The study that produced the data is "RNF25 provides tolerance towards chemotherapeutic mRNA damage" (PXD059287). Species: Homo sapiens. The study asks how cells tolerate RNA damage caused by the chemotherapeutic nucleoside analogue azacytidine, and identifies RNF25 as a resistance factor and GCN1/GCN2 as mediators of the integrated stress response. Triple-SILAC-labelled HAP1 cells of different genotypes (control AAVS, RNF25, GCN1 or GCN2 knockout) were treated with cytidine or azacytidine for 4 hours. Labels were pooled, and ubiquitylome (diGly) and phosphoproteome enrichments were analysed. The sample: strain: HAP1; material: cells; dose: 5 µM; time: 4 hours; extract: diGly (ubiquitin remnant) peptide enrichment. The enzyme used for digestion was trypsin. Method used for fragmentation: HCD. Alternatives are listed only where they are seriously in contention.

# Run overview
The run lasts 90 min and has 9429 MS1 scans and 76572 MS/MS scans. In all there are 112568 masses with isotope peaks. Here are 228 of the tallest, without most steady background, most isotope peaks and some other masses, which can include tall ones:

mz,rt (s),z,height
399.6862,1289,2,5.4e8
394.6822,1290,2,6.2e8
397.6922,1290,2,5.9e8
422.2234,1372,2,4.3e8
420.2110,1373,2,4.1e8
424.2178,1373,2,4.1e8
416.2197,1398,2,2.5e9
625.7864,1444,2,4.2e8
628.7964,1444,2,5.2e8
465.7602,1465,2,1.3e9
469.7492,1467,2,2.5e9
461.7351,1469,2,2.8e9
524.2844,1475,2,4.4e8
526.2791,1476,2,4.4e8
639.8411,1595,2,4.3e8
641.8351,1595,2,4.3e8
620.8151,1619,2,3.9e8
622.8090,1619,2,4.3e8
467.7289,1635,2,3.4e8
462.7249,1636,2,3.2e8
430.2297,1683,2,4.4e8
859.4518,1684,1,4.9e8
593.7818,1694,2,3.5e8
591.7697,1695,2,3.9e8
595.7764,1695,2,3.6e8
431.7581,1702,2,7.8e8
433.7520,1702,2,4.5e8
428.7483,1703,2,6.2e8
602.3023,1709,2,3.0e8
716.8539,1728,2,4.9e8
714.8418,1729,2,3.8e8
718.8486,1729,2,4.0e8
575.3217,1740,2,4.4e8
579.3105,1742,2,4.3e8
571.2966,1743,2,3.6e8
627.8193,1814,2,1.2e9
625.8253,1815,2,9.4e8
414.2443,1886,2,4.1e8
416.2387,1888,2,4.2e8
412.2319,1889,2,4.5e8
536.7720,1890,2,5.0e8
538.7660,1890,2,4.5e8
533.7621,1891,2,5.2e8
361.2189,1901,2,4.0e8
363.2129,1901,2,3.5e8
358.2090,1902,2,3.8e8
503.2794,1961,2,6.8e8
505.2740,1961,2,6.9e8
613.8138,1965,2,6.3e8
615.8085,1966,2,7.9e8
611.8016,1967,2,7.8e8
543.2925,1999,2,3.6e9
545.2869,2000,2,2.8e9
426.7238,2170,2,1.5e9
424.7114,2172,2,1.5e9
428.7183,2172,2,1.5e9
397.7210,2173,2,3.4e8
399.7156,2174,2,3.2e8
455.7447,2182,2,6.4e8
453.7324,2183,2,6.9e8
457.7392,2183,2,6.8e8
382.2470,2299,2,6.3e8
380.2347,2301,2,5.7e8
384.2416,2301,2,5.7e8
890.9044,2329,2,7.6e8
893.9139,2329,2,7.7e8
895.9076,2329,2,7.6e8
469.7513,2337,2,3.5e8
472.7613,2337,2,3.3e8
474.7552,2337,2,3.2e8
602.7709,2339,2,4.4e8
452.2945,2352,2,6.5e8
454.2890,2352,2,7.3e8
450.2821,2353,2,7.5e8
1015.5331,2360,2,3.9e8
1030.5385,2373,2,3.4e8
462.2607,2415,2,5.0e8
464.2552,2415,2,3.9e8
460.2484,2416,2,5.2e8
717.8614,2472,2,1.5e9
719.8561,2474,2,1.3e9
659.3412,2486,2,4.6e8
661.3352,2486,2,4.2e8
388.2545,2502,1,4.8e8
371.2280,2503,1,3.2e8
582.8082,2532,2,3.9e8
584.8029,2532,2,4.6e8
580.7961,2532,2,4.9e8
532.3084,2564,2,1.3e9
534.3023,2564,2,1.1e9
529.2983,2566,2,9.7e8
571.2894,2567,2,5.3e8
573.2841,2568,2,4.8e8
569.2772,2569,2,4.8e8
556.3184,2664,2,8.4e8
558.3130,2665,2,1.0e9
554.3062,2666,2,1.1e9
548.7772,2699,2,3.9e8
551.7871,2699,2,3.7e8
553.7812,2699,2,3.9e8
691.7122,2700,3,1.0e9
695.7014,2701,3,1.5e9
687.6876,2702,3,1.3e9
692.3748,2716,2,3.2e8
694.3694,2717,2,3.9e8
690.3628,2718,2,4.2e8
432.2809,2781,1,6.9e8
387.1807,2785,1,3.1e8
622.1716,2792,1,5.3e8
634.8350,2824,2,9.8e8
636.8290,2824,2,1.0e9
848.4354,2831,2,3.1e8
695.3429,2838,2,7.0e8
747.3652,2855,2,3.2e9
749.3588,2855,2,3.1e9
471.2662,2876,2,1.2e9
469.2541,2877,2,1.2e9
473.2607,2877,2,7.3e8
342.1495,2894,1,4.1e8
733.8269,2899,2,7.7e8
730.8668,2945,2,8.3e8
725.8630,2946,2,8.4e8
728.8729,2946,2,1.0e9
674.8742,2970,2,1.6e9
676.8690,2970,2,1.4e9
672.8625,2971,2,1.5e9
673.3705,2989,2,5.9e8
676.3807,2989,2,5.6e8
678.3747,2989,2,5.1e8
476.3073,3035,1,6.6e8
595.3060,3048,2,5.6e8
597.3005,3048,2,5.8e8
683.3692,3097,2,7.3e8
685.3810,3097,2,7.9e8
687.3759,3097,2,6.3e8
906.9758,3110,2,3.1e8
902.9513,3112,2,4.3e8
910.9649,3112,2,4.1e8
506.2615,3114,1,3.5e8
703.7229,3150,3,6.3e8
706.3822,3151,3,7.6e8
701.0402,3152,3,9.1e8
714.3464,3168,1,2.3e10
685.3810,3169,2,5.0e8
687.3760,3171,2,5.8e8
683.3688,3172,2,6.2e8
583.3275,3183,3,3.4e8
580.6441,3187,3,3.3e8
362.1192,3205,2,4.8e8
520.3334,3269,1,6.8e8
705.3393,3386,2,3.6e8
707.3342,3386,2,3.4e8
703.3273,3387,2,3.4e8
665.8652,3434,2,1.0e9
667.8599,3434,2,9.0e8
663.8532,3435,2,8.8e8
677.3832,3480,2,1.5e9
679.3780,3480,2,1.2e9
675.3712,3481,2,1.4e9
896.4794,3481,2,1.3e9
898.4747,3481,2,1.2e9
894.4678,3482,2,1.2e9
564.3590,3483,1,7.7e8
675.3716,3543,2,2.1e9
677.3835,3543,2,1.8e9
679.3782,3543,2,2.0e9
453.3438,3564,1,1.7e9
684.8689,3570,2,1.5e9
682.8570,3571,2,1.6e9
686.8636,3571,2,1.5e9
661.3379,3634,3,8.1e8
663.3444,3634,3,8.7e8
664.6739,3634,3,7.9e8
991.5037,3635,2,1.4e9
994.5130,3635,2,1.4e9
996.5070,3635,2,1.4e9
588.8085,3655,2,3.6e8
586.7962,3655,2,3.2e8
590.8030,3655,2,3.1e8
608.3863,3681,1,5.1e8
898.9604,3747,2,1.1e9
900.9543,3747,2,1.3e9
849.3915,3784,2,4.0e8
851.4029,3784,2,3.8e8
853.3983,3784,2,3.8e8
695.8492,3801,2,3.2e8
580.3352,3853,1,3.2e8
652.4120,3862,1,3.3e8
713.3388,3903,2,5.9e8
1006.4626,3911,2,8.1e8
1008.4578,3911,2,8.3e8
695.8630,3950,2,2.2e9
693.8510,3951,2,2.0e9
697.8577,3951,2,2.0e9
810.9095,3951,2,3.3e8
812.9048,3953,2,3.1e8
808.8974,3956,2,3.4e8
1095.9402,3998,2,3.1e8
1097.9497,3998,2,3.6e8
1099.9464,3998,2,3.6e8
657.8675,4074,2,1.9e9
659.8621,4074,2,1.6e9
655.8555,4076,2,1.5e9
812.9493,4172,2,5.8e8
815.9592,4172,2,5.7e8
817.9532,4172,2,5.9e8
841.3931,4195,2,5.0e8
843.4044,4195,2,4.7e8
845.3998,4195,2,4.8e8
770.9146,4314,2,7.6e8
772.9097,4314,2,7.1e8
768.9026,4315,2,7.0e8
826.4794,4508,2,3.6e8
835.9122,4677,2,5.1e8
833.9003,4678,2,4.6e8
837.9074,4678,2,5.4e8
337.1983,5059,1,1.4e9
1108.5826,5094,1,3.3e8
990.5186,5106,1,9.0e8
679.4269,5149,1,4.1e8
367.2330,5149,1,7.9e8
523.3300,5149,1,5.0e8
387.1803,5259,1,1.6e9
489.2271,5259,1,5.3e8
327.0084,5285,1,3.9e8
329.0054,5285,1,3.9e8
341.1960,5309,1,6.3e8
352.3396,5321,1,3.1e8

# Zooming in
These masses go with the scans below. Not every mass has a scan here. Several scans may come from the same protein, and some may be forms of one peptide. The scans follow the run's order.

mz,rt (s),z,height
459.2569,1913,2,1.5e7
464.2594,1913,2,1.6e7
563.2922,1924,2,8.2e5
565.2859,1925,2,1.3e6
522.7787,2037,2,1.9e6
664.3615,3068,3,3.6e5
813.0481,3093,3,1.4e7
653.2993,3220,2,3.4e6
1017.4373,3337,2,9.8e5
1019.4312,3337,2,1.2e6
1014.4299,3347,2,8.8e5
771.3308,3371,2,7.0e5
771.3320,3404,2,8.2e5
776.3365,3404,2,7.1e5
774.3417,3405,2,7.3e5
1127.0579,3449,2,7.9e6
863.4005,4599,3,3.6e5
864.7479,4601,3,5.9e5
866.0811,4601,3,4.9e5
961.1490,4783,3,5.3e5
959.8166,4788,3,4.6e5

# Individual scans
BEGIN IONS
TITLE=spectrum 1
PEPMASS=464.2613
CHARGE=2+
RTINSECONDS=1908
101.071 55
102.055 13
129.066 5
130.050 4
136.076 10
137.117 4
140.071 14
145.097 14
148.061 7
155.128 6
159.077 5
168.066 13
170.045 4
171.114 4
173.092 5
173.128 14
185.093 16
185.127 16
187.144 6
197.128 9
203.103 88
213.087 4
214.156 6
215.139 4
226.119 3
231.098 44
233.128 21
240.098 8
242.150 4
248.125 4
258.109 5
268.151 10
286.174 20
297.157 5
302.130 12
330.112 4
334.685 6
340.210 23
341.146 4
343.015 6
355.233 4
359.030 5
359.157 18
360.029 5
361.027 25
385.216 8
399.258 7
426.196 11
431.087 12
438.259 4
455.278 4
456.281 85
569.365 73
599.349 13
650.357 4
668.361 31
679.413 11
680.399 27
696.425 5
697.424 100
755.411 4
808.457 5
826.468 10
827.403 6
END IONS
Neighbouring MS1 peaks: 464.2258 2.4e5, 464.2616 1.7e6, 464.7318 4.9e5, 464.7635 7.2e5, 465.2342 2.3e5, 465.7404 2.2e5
Matched peaks: y1 185.127, y2 286.174, y3 399.258, y4 456.281, y5 569.365, y6 697.424, y7 826.468, b2 231.098, b3 359.157, y6-H2O 679.413, y6-NH3 680.399, y6-H2O(2+) 340.210, y7-H2O 808.457, b2-H2O 213.087, b3-H2O 341.146, a2 203.103, int LG 171.114, int LT-CO 187.144, int LT-H2O 197.128, int QL-CO 214.156, int LT 215.139, int EQ-H2O 240.098, int QL 242.150, int EQ 258.109, imm Q 101.071, imm E 102.055
Sequence: TEQLGLTR[Label:13C(6)15N(4)] (99%)

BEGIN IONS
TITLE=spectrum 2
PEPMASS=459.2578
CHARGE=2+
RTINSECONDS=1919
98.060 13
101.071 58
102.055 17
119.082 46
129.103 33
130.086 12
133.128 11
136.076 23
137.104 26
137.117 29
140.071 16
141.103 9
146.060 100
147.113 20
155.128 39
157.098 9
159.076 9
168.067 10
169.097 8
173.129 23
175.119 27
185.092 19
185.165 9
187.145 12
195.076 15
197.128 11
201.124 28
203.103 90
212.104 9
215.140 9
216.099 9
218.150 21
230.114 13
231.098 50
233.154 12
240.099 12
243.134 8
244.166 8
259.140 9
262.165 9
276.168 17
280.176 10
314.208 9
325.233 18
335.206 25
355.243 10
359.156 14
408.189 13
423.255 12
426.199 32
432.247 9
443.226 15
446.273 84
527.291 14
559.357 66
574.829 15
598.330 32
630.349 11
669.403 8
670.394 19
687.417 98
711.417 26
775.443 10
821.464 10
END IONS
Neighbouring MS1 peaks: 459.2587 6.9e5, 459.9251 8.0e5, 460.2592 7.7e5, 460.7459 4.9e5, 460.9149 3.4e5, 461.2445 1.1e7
Relative to scan 1, this peptide measures about 10.01 Da lighter. Recurring here: that scan's b2 and b3. Moved by the same mass: that scan's y1 to 175.119, y2 to 276.168, y4 to 446.273, y5 to 559.357, y6 to 687.417.
Matched peaks: y1 175.119, y2 276.168, y4 446.273, y5 559.357, y6 687.417, b2 231.098, b3 359.156, y2-NH3 259.140, y6-H2O 669.403, y6-NH3 670.394, y6-H2O(2+) 335.206, a2 203.103, imm Q 101.071, imm E 102.055
Sequence: TEQLGLTR (99%)

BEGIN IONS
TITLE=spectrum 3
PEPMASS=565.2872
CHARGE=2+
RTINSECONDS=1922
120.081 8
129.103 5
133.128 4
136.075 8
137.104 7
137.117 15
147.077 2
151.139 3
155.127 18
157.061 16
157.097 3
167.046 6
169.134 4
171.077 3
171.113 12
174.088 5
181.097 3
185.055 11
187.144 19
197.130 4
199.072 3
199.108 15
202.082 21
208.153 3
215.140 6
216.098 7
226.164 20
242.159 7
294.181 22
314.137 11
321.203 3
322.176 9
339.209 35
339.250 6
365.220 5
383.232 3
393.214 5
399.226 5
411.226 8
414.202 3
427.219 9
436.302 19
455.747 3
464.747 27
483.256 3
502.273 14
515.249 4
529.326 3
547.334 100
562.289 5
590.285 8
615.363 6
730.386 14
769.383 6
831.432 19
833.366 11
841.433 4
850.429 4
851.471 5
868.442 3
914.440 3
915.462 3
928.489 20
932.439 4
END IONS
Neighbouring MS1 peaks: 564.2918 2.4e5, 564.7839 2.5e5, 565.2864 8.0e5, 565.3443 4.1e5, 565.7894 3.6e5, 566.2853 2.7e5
Matched peaks: y1 155.127, y2 242.159, y3 339.209, y4 502.273, y5 615.363, y6 730.386, y7 831.432, y8 928.489, y8(2+) 464.747, b2 202.082, y1-H2O 137.117, y3-H2O 321.203, b2-NH3 185.055, a2 174.088, int PTD 314.137, int PTDI 427.219, int PTDIY 590.285, imm Y 136.075
Sequence: SNPTDIYPSK[Label:13C(6)15N(2)] (99%)

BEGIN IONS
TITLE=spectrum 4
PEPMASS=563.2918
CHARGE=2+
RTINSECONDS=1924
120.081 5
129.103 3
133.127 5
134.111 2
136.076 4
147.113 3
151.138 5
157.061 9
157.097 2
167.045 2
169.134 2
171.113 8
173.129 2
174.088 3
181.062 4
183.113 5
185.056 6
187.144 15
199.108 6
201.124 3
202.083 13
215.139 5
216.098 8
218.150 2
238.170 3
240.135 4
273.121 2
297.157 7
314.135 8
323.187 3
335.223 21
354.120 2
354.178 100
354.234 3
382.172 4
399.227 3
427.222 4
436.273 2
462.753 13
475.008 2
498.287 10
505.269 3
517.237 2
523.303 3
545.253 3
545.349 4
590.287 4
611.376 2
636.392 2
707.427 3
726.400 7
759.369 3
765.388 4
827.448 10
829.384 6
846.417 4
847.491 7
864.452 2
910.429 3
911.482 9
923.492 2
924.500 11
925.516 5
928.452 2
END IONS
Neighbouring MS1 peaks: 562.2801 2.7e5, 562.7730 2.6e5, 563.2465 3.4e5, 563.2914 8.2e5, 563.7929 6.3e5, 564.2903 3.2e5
Compared with scan 3, the neutral mass is about 3.99 Da lighter. The peaks in common include that scan's b2. Shifted by that mass: scan 3's y1 to 151.138, y2 to 238.170, y3 to 335.223, y4 to 498.287, y5 to 611.376.
Matched peaks: y1 151.138, y2 238.170, y3 335.223, y4 498.287, y5 611.376, y6 726.400, y7 827.448, y8 924.500, y8(2+) 462.753, b2 202.083, y1-H2O 133.127, y1-NH3 134.111, b2-NH3 185.056, b4-H2O 382.172, a2 174.088, int PTD 314.135, int PTDI 427.222, int PTDIY 590.287, imm Y 136.076
Sequence: SNPTDIYPSK[Label:2H(4)] (99%)

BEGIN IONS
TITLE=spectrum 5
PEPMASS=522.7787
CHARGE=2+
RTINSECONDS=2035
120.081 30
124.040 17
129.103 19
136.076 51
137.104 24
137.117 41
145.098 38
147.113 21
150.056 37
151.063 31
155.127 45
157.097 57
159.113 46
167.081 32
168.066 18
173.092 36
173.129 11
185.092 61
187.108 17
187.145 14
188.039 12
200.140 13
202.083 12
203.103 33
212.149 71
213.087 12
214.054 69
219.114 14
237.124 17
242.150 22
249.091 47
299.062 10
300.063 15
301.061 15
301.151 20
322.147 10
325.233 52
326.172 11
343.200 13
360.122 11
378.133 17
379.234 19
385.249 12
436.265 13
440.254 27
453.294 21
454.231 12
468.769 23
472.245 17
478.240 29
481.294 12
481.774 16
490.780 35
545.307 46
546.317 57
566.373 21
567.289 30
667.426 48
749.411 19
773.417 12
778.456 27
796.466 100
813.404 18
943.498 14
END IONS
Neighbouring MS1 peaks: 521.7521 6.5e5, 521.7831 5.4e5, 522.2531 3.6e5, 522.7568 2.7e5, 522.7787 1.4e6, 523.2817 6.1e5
Matched peaks: y1 155.127, y2 212.149, y3 325.233, y4 453.294, y5 566.373, y6 667.426, y7 796.466, y8 943.498, b2 249.091, b3 378.133, y1-H2O 137.117, y4-NH3 436.265, y7-H2O 778.456, b2-CH4SO 185.092, b3-H2O 360.122, prec-CH4SO(2+) 490.780, int TLQ 343.200
Sequence: TM[Oxidation]ETLQLGK[Label:13C(6)15N(2)] (99%)

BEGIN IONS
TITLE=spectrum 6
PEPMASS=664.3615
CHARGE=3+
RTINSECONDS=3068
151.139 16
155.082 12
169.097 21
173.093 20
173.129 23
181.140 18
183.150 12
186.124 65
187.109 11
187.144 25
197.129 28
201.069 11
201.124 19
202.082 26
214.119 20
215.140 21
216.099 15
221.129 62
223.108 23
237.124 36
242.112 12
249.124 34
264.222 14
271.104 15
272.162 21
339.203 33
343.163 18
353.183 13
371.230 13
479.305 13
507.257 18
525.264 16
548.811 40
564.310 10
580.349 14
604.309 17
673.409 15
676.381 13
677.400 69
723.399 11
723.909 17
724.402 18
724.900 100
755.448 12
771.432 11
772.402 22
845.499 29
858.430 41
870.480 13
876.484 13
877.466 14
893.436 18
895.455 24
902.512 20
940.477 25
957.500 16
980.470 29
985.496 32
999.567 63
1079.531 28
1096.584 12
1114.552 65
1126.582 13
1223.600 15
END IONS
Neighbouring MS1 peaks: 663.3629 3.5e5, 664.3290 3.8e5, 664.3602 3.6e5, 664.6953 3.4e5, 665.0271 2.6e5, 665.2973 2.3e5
Matched peaks: y6 580.349, y7 677.400, y7(2+) 339.203, y10 902.512, y11 999.567, y12(2+) 548.811, y15(2+) 676.381, y16(2+) 724.900, b4 343.163, b10 895.455, b6-H2O 525.264, int SGP 242.112, int PPTG 353.183, int PTGPPG 507.257
Sequence: TSGPLSPPTGPPGPAPAGPAVR[Label:13C(6)15N(4)] (90%)

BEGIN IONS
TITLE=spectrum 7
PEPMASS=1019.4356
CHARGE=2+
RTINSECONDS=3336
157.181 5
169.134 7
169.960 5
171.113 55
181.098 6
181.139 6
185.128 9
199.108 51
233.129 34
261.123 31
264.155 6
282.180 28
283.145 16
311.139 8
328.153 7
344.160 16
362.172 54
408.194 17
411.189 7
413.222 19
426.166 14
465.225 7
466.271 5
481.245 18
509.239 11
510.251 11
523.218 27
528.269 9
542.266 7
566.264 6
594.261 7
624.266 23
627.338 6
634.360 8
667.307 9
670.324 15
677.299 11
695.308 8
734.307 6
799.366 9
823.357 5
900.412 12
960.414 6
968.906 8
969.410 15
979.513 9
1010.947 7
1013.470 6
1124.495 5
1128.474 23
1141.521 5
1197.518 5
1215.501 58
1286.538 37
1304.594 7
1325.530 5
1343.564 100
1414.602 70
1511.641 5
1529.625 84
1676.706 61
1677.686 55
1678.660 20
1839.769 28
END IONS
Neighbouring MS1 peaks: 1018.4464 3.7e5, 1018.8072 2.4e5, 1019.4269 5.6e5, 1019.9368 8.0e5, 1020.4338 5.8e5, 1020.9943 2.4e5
Matched peaks: y1 185.128, y2 282.180, y3 413.222, y4 542.266, y5 670.324, y6 799.366, y7 900.412, y8 1128.474, y9 1215.501, y10 1286.538, y11 1343.564, y12 1414.602, y13 1529.625, y14 1676.706, y15 1839.769, y16(2+) 968.906, b2 199.108, b3 362.172, b4 509.239, b5 624.266, b6 695.308, b8 823.357, b2-H2O 181.098, b3-H2O 344.160, b6-H2O 677.299, b7-H2O 734.307, a2 171.113, a4 481.245, a6 667.307, int PY-CO 233.129, int PY 261.123, int YF-CO 283.145, int YF 311.139, int PYF 408.194, int YFD 426.166, int PYFD 523.218, int PYFDA 594.261, y16(2+)+i 969.410
Sequence: TPYFDAGASC[+125.0477]TEQEMPR[+10.0083] (90%)

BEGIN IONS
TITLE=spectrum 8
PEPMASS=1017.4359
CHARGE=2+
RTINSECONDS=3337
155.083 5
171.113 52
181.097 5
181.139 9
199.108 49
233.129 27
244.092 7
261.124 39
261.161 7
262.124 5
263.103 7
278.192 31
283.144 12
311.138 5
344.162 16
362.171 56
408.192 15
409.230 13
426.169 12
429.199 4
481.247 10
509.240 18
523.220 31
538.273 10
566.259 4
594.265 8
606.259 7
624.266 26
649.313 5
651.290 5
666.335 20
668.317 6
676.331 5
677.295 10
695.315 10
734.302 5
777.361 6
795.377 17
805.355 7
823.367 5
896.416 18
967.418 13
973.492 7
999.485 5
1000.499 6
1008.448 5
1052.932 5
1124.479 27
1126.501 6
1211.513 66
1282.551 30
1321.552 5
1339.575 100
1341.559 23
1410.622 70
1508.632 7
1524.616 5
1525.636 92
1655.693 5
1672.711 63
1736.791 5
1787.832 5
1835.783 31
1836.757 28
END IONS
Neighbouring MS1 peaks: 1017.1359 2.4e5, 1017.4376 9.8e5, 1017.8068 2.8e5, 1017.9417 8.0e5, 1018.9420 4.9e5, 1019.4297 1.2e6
Against scan 7, this peptide measures about 4.00 Da lighter. The peaks in common include scan 7's b2, b3, b4, b5 and b8. Moved by the same mass: that scan's y3 to 409.230, y4 to 538.273, y5 to 666.335, y6 to 795.377, y7 to 896.416.
Matched peaks: y1 181.139, y2 278.192, y3 409.230, y4 538.273, y5 666.335, y6 795.377, y7 896.416, y8 1124.479, y9 1211.513, y9(2+) 606.259, y10 1282.551, y11 1339.575, y12 1410.622, y13 1525.636, y14 1672.711, y15 1835.783, b2 199.108, b3 362.171, b4 509.240, b5 624.266, b8 823.367, y2-NH3 261.161, y5-NH3 649.313, y6-H2O 777.361, y11-H2O 1321.552, y14-NH3 1655.693, b2-H2O 181.097, b3-H2O 344.162, b6-H2O 677.295, b8-H2O 805.355, a2 171.113, a4 481.247, int PY-CO 233.129, int DAG 244.092, int PY 261.124, int FD 263.103, int YF-CO 283.144, int YF 311.138, int PYF 408.192, int YFD 426.169, int PYFD 523.220
Sequence: TPYFDAGASC[+125.0477]TEQEMPR[+6.0201] (90%)

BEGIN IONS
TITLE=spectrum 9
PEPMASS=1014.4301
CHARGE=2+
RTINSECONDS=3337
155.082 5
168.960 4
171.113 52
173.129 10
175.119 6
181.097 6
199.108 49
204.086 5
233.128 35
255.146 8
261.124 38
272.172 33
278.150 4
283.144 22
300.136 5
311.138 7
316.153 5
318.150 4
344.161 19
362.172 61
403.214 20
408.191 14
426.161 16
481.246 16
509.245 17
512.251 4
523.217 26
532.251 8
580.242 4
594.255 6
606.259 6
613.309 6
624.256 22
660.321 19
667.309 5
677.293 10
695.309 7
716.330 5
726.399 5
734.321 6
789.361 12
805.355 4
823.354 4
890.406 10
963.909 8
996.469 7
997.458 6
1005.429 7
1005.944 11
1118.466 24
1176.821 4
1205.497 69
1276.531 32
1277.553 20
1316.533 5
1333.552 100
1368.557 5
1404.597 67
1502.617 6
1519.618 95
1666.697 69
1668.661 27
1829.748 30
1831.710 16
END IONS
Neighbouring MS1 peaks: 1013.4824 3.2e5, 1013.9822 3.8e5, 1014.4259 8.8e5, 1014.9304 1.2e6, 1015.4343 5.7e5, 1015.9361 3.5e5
Relative to scan 8, the neutral mass is about 6.01 Da lighter. Shared peaks include that scan's b2, b3, b4 and b8. Shifted by that mass: that scan's y2 to 272.172, y3 to 403.214, y4 to 532.251, y5 to 660.321, y6 to 789.361.
Matched peaks: y1 175.119, y2 272.172, y3 403.214, y4 532.251, y5 660.321, y6 789.361, y7 890.406, y8 1118.466, y9 1205.497, y10 1276.531, y11 1333.552, y12 1404.597, y13 1519.618, y14 1666.697, y15 1829.748, y16(2+) 963.909, b2 199.108, b3 362.172, b4 509.245, b6 695.309, b8 823.354, b12 1368.557, y2-NH3 255.146, y9-H2O(2+) 594.255, y11-NH3 1316.533, b2-H2O 181.097, b3-H2O 344.161, b5-H2O 606.259, b6-H2O 677.293, b7-H2O 734.321, b8-H2O 805.355, a2 171.113, a4 481.246, a6 667.309, prec-H2O(2+) 1005.429, int PY-CO 233.128, int PY 261.124, int YF-CO 283.144, int YF 311.138, int PYF 408.191, int PYFD 523.217
Sequence: TPYFDAGASC[+125.0477]TEQEMPR (90%)

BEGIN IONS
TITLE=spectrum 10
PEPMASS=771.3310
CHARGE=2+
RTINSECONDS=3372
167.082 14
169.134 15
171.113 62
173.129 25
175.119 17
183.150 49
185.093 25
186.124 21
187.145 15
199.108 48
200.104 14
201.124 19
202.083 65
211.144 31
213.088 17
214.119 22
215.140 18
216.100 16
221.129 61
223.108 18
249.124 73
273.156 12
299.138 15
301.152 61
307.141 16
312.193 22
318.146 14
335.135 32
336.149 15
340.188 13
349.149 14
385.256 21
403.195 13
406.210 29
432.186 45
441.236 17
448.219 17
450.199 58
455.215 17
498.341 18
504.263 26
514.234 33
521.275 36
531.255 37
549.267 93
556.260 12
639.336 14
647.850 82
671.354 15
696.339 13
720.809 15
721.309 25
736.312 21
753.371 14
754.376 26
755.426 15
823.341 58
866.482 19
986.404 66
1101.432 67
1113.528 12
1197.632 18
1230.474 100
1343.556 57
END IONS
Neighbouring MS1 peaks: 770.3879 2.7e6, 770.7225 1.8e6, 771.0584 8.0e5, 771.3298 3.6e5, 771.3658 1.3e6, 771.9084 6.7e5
Matched peaks: y1 175.119, y5 736.312, y6 823.341, y7 986.404, y8 1101.432, y9 1230.474, y10 1343.556, y11(2+) 720.809, b2 199.108, b3 312.193, b4 441.236, b5 556.260, a2 171.113, int PLE 340.188, int PLED 455.215, y11(2+)+i 721.309
Sequence: TPLEDYSGEC[+125.0477]FR (90%)

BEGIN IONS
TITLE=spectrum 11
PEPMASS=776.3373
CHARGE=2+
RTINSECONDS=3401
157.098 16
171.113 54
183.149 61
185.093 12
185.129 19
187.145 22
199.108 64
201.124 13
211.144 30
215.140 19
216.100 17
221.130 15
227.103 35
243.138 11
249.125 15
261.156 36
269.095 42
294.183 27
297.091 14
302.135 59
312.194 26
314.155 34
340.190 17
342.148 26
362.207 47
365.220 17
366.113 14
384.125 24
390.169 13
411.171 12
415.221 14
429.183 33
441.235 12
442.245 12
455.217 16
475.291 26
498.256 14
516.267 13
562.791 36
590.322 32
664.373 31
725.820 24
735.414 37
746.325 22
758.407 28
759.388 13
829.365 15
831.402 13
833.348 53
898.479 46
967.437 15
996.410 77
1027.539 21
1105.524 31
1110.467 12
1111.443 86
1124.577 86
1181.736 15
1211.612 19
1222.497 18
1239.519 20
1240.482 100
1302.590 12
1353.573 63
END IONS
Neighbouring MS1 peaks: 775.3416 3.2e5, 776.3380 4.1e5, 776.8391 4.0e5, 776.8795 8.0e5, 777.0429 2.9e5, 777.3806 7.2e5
Relative to scan 10, the neutral mass is about 10.01 Da heavier. The peaks in common include scan 10's b2, b3 and b4. Shifted by that mass: scan 10's y1 to 185.129, y5 to 746.325, y6 to 833.348, y7 to 996.410, y8 to 1111.443.
Matched peaks: y1 185.129, y5 746.325, y6 833.348, y7 996.410, y8 1111.443, y9 1240.482, y10 1353.573, y11(2+) 725.820, b2 199.108, b3 312.194, b4 441.235, b3-H2O 294.183, a2 171.113, int PLE 340.190, int PLED 455.217
Sequence: TPLEDYSGEC[+125.0477]FR[+10.0083] (90%)

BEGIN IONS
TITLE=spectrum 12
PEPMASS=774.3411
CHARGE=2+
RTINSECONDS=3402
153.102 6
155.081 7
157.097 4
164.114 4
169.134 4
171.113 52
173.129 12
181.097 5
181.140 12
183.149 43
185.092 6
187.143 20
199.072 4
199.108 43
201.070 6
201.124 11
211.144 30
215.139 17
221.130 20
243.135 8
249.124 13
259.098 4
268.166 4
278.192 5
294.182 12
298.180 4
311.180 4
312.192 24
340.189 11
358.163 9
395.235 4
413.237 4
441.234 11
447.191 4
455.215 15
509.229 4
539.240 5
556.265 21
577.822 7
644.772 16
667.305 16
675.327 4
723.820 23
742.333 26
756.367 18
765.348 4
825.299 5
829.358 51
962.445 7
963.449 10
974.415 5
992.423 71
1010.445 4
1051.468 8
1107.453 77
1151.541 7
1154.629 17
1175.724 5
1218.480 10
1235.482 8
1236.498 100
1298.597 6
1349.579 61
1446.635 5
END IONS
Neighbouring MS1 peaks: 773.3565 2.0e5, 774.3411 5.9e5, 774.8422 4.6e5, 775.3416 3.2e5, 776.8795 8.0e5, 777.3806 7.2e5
Relative to scan 10, the neutral mass is about 6.02 Da heavier. The peaks in common include that scan's b2, b3, b4 and b5. Moved by the same mass: that scan's y1 to 181.140, y5 to 742.333, y6 to 829.358, y8 to 1107.453, y9 to 1236.498.
Matched peaks: y1 181.140, y5 742.333, y6 829.358, y8 1107.453, y9 1236.498, y10 1349.579, y11 1446.635, y11(2+) 723.820, b2 199.108, b3 312.192, b4 441.234, b5 556.265, b9 992.423, y1-NH3 164.114, y2-NH3 311.180, y3-NH3 539.240, y4-H2O 667.305, y9-H2O 1218.480, b2-H2O 181.097, b3-H2O 294.182, b9-H2O 974.415, a2 171.113, prec-H2O(2+) 765.348, int PL-CO 183.149, int PL 211.144, int LE-CO 215.139, int LE 243.135, int PLE 340.189, int LED 358.163, int PLED 455.215
Sequence: TPLEDYSGEC[+125.0477]FR[+6.0201] (90%)

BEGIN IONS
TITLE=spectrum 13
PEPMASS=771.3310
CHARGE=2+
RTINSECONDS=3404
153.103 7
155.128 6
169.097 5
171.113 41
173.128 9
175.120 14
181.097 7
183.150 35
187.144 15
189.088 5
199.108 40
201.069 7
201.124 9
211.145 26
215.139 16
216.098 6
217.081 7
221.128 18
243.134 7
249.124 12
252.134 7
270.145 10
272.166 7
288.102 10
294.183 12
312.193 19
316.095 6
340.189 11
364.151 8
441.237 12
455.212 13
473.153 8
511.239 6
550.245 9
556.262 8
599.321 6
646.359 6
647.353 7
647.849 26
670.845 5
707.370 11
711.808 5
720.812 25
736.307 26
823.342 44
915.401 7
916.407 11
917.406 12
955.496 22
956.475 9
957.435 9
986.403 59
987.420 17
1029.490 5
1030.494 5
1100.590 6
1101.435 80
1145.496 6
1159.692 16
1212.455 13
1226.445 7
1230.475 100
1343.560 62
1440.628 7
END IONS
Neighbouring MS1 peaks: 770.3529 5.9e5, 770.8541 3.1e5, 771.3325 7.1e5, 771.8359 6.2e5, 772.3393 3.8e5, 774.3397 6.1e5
The same precursor as scan 10. Shared peaks include scan 10's y1, y5, y6, y7, y8, y9, y10 and y11(2+).
Matched peaks: y1 175.120, y3 550.245, y5 736.307, y6 823.342, y7 986.403, y8 1101.435, y9 1230.475, y10 1343.560, y11(2+) 720.812, b2 199.108, b3 312.193, b4 441.237, b5 556.262, y9-H2O 1212.455, y11-H2O(2+) 711.808, b2-H2O 181.097, b3-H2O 294.183, a2 171.113, int PL-CO 183.150, int PL 211.145, int LE-CO 215.139, int LE 243.134, int PLE 340.189, int PLED 455.212
Sequence: TPLEDYSGEC[+125.0477]FR (90%)

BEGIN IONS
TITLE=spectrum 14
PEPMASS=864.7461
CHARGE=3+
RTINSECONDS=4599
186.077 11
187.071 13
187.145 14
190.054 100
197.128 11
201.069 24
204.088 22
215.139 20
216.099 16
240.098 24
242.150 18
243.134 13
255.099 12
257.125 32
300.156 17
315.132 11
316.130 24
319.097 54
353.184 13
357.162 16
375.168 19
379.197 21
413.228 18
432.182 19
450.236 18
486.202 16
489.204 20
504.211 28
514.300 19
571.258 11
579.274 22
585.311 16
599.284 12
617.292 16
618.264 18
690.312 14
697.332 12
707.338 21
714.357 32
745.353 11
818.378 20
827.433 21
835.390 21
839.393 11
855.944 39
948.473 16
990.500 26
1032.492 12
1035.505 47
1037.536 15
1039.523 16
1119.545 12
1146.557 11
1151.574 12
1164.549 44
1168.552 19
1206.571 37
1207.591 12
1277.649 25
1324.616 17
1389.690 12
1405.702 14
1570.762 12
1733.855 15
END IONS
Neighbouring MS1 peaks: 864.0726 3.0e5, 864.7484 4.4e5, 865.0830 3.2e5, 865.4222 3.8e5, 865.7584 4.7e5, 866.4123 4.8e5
Matched peaks: y2 379.197, y3 450.236, y4 579.274, y5 707.338, y6 835.390, y7 948.473, y8 1035.505, y9 1164.549, y10 1277.649, y11 1405.702, b3 375.168, b4 504.211, b5 617.292, b6 745.353, y5-NH3 690.312, y6-NH3 818.378, y9-H2O 1146.557, b3-H2O 357.162, b4-H2O 486.202, b5-H2O 599.284, int QDA 315.132
Sequence: TSWELQDAQQQLESLQQEAC[+125.0477]K[+4.0251] (90%)

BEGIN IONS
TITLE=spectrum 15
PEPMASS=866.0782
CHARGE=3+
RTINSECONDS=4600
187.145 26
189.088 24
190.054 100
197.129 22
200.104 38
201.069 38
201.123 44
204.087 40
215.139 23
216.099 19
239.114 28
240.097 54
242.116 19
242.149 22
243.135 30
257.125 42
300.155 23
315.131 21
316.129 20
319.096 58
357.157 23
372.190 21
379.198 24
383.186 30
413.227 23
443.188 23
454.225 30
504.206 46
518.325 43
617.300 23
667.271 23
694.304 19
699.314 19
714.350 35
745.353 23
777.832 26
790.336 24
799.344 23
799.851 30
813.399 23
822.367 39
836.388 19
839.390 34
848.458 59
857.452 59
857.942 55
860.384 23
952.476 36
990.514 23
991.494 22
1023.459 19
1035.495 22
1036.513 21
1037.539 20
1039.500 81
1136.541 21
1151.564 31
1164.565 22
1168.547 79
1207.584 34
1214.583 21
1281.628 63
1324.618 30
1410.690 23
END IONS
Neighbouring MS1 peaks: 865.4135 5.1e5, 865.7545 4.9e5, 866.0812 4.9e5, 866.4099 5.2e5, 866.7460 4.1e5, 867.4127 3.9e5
Compared with scan 14, this peptide measures about 4.00 Da heavier. Shared peaks include scan 14's b4, b5 and b6. Shifted by that mass: that scan's y2 to 383.186, y3 to 454.225, y6 to 839.390, y7 to 952.476, y8 to 1039.500.
Matched peaks: y2 383.186, y3 454.225, y6 839.390, y7 952.476, y8 1039.500, y9 1168.547, y10 1281.628, b2 189.088, b4 504.206, b5 617.300, b6 745.353, b7 860.384, y5-NH3 694.304, y6-NH3 822.367, b3-H2O 357.157, b12-H2O 1410.690, int QDA 315.131, int QDAQ 443.188
Sequence: TSWELQDAQQQLESLQQEAC[+125.0477]K[+8.0142] (90%)

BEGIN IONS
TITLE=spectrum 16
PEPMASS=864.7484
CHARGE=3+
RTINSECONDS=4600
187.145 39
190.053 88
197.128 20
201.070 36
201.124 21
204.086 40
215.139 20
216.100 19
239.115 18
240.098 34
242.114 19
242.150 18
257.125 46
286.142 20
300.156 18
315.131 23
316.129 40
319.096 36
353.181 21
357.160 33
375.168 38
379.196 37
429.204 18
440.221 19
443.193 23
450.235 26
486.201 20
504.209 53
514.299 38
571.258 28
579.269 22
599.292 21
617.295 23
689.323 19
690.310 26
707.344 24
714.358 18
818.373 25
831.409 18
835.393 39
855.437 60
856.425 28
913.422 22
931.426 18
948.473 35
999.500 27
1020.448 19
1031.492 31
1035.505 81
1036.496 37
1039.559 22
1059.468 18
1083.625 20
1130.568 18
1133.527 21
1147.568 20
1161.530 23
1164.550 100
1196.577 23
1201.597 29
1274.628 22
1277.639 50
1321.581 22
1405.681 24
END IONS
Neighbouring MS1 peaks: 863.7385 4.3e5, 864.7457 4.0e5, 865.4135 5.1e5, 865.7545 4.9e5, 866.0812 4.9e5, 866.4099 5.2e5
The same precursor as scan 14 and at about the same time. The peaks in common include that scan's y4, y5, y6, y7, y8, y9, y10 and y11.
Matched peaks: y2 379.196, y3 450.235, y4 579.269, y5 707.344, y6 835.393, y7 948.473, y8 1035.505, y9 1164.550, y10 1277.639, y11 1405.681, y13(2+) 831.409, b3 375.168, b4 504.209, b5 617.295, b8 931.426, b9 1059.468, y5-H2O 689.323, y5-NH3 690.310, y6-NH3 818.373, y17-NH3(2+) 1036.496, b3-H2O 357.160, b4-H2O 486.201, b5-H2O 599.292, b8-H2O 913.422, int SL 201.124, int LQ 242.150, int QQ 257.125, int QDA 315.131, int WE 316.129
Sequence: TSWELQDAQQQLESLQQEAC[+125.0477]K[+4.0251] (90%)

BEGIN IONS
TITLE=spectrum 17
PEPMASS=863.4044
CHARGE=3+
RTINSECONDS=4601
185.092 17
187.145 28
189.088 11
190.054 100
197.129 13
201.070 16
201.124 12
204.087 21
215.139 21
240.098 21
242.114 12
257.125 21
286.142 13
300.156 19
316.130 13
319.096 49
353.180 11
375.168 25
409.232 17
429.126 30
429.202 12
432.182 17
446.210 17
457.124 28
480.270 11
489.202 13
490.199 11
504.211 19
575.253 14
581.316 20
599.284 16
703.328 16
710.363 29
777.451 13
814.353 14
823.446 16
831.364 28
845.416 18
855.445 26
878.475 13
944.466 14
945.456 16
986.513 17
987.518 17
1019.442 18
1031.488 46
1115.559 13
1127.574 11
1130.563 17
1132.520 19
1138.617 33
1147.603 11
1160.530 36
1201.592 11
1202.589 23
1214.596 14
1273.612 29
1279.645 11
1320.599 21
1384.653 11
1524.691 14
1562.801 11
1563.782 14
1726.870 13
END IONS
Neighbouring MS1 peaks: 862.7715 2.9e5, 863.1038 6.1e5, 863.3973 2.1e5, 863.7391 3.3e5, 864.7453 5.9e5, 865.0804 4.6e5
Compared with scan 14, this peptide measures about 4.03 Da lighter. Recurring here: that scan's b3 and b4. Shifted by that mass: scan 14's y3 to 446.210, y4 to 575.253, y6 to 831.364, y8 to 1031.488, y9 to 1160.530.
Matched peaks: y3 446.210, y4 575.253, y6 831.364, y8 1031.488, y9 1160.530, y10 1273.612, b2 189.088, b3 375.168, b4 504.211, y6-NH3 814.353, y11-NH3 1384.653, b5-H2O 599.284
Sequence: TSWELQDAQQQLESLQQEAC[+125.0477]K (90%)

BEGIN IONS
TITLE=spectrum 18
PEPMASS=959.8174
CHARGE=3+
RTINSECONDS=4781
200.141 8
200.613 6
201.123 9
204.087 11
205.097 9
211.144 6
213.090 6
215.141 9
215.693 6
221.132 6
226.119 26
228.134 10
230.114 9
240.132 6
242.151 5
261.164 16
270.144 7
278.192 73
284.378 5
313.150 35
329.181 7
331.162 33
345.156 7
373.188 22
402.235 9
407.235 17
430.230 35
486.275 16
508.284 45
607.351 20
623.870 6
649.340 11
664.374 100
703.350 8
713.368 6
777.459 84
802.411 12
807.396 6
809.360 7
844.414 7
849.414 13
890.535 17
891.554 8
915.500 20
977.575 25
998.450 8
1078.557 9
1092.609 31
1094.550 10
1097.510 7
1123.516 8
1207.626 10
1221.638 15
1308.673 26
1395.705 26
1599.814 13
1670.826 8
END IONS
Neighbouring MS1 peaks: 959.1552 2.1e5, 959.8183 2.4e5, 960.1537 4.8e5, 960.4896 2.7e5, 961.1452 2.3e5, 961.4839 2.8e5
Matched peaks: y2 278.192, y3 407.235, y4 508.284, y5 607.351, y6 664.374, y7 777.459, y8 890.535, y9 977.575, y10 1092.609, y11 1221.638, y12 1308.673, y13 1395.705, y15 1599.814, y16 1670.826, b3 331.162, b4 430.230, b7 802.411, b8 915.500, b9 1078.557, y2-NH3 261.164, b3-H2O 313.150, a4 402.235, int QV-CO 200.141, int SI 201.123, int GF 205.097, int PQ 226.119, int QV 228.134, int TQ 230.114, int TQV 329.181, int PQF 373.188, int PQFL 486.275, int PQFLY 649.340
Sequence: TTQVPQFLYEAGFSSEDSIIGVTEPR[Label:13C(6)] (99%)

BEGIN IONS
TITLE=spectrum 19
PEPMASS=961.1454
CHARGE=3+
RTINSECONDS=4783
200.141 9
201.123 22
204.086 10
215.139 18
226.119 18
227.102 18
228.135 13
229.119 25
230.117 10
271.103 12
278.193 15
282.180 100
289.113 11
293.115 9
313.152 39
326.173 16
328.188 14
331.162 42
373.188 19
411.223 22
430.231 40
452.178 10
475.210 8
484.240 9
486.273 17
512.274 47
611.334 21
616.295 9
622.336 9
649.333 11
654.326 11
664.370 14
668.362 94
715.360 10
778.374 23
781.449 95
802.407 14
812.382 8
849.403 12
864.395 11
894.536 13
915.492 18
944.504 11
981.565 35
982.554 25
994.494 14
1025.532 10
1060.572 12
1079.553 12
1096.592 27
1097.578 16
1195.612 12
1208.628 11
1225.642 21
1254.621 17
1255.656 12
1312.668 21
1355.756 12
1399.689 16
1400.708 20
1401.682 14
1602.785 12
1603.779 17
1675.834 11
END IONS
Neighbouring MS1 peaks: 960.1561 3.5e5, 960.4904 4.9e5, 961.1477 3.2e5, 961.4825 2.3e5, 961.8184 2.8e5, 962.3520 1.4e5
Against scan 18, this peptide measures about 3.98 Da heavier. Recurring here: that scan's b3, b4, b7 and b8. Shifted by that mass: scan 18's y2 to 282.180, y3 to 411.223, y4 to 512.274, y5 to 611.334, y6 to 668.362.
Matched peaks: y2 282.180, y3 411.223, y4 512.274, y5 611.334, y6 668.362, y7 781.449, y8 894.536, y9 981.565, y10 1096.592, y11 1225.642, y12 1312.668, y13 1399.689, y15 1603.779, b3 331.162, b4 430.231, b7 802.407, b8 915.492, y6-NH3(2+) 326.173, y10-NH3 1079.553, b3-H2O 313.152, int QV-CO 200.141, int SI 201.123, int PQ 226.119, int EP 227.102, int QV 228.135, int YE 293.115, int PQF 373.188, int PQFL 486.273, int PQFLY 649.333, int PQFLYE 778.374
Sequence: TTQVPQFLYEAGFSSEDSIIGVTEPR[Label:13C(6)15N(4)] (99%)

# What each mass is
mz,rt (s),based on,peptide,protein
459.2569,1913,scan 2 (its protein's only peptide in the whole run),TEQLGLTR,WDR12 (rests on one peptide)
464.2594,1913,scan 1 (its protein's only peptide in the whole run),TEQLGLTR[Label:13C(6)15N(4)],WDR12 (rests on one peptide)
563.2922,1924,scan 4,SNPTDIYPSK[Label:2H(4)],TSC2
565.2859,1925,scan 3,SNPTDIYPSK[Label:13C(6)15N(2)],TSC2
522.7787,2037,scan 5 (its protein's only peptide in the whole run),TM[Oxidation]ETLQLGK[Label:13C(6)15N(2)],SECISBP2L (rests on one peptide)
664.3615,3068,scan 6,TSGPLSPPTGPPGPAPAGPAVR[Label:13C(6)15N(4)],TSC2
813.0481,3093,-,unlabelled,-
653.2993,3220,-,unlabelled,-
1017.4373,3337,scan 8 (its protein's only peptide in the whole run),TPYFDAGASC[+125.0477]TEQEMPR[+6.0201],NECTIN2 (rests on one peptide)
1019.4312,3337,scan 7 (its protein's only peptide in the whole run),TPYFDAGASC[+125.0477]TEQEMPR[+10.0083],NECTIN2 (rests on one peptide)
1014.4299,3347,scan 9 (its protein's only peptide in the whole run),TPYFDAGASC[+125.0477]TEQEMPR,NECTIN2 (rests on one peptide)
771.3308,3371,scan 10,TPLEDYSGEC[+125.0477]FR,DHX37
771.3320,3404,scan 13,TPLEDYSGEC[+125.0477]FR,DHX37
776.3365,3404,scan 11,TPLEDYSGEC[+125.0477]FR[+10.0083],DHX37
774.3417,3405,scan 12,TPLEDYSGEC[+125.0477]FR[+6.0201],DHX37
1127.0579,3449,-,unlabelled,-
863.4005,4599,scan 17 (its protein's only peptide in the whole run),TSWELQDAQQQLESLQQEAC[+125.0477]K,CRACR2A (rests on one peptide)
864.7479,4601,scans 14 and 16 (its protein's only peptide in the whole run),TSWELQDAQQQLESLQQEAC[+125.0477]K[+4.0251],CRACR2A (rests on one peptide)
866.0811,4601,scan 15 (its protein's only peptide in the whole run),TSWELQDAQQQLESLQQEAC[+125.0477]K[+8.0142],CRACR2A (rests on one peptide)
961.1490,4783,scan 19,TTQVPQFLYEAGFSSEDSIIGVTEPR[Label:13C(6)15N(4)],DHX37
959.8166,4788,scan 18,TTQVPQFLYEAGFSSEDSIIGVTEPR[Label:13C(6)],DHX37

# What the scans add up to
- Scans 3, 4 and 6: 2 peptides of Tuberin (TSC2, P49815). These scans cover residues 659-680 and 1730-1739 of its 1807 residues.
- Scans 10, 11, 12, 13, 18 and 19: 2 peptides of Probable ATP-dependent RNA helicase DHX37 (DHX37, Q8IY37). These scans cover residues 282-307 and 447-458 of its 1157 residues.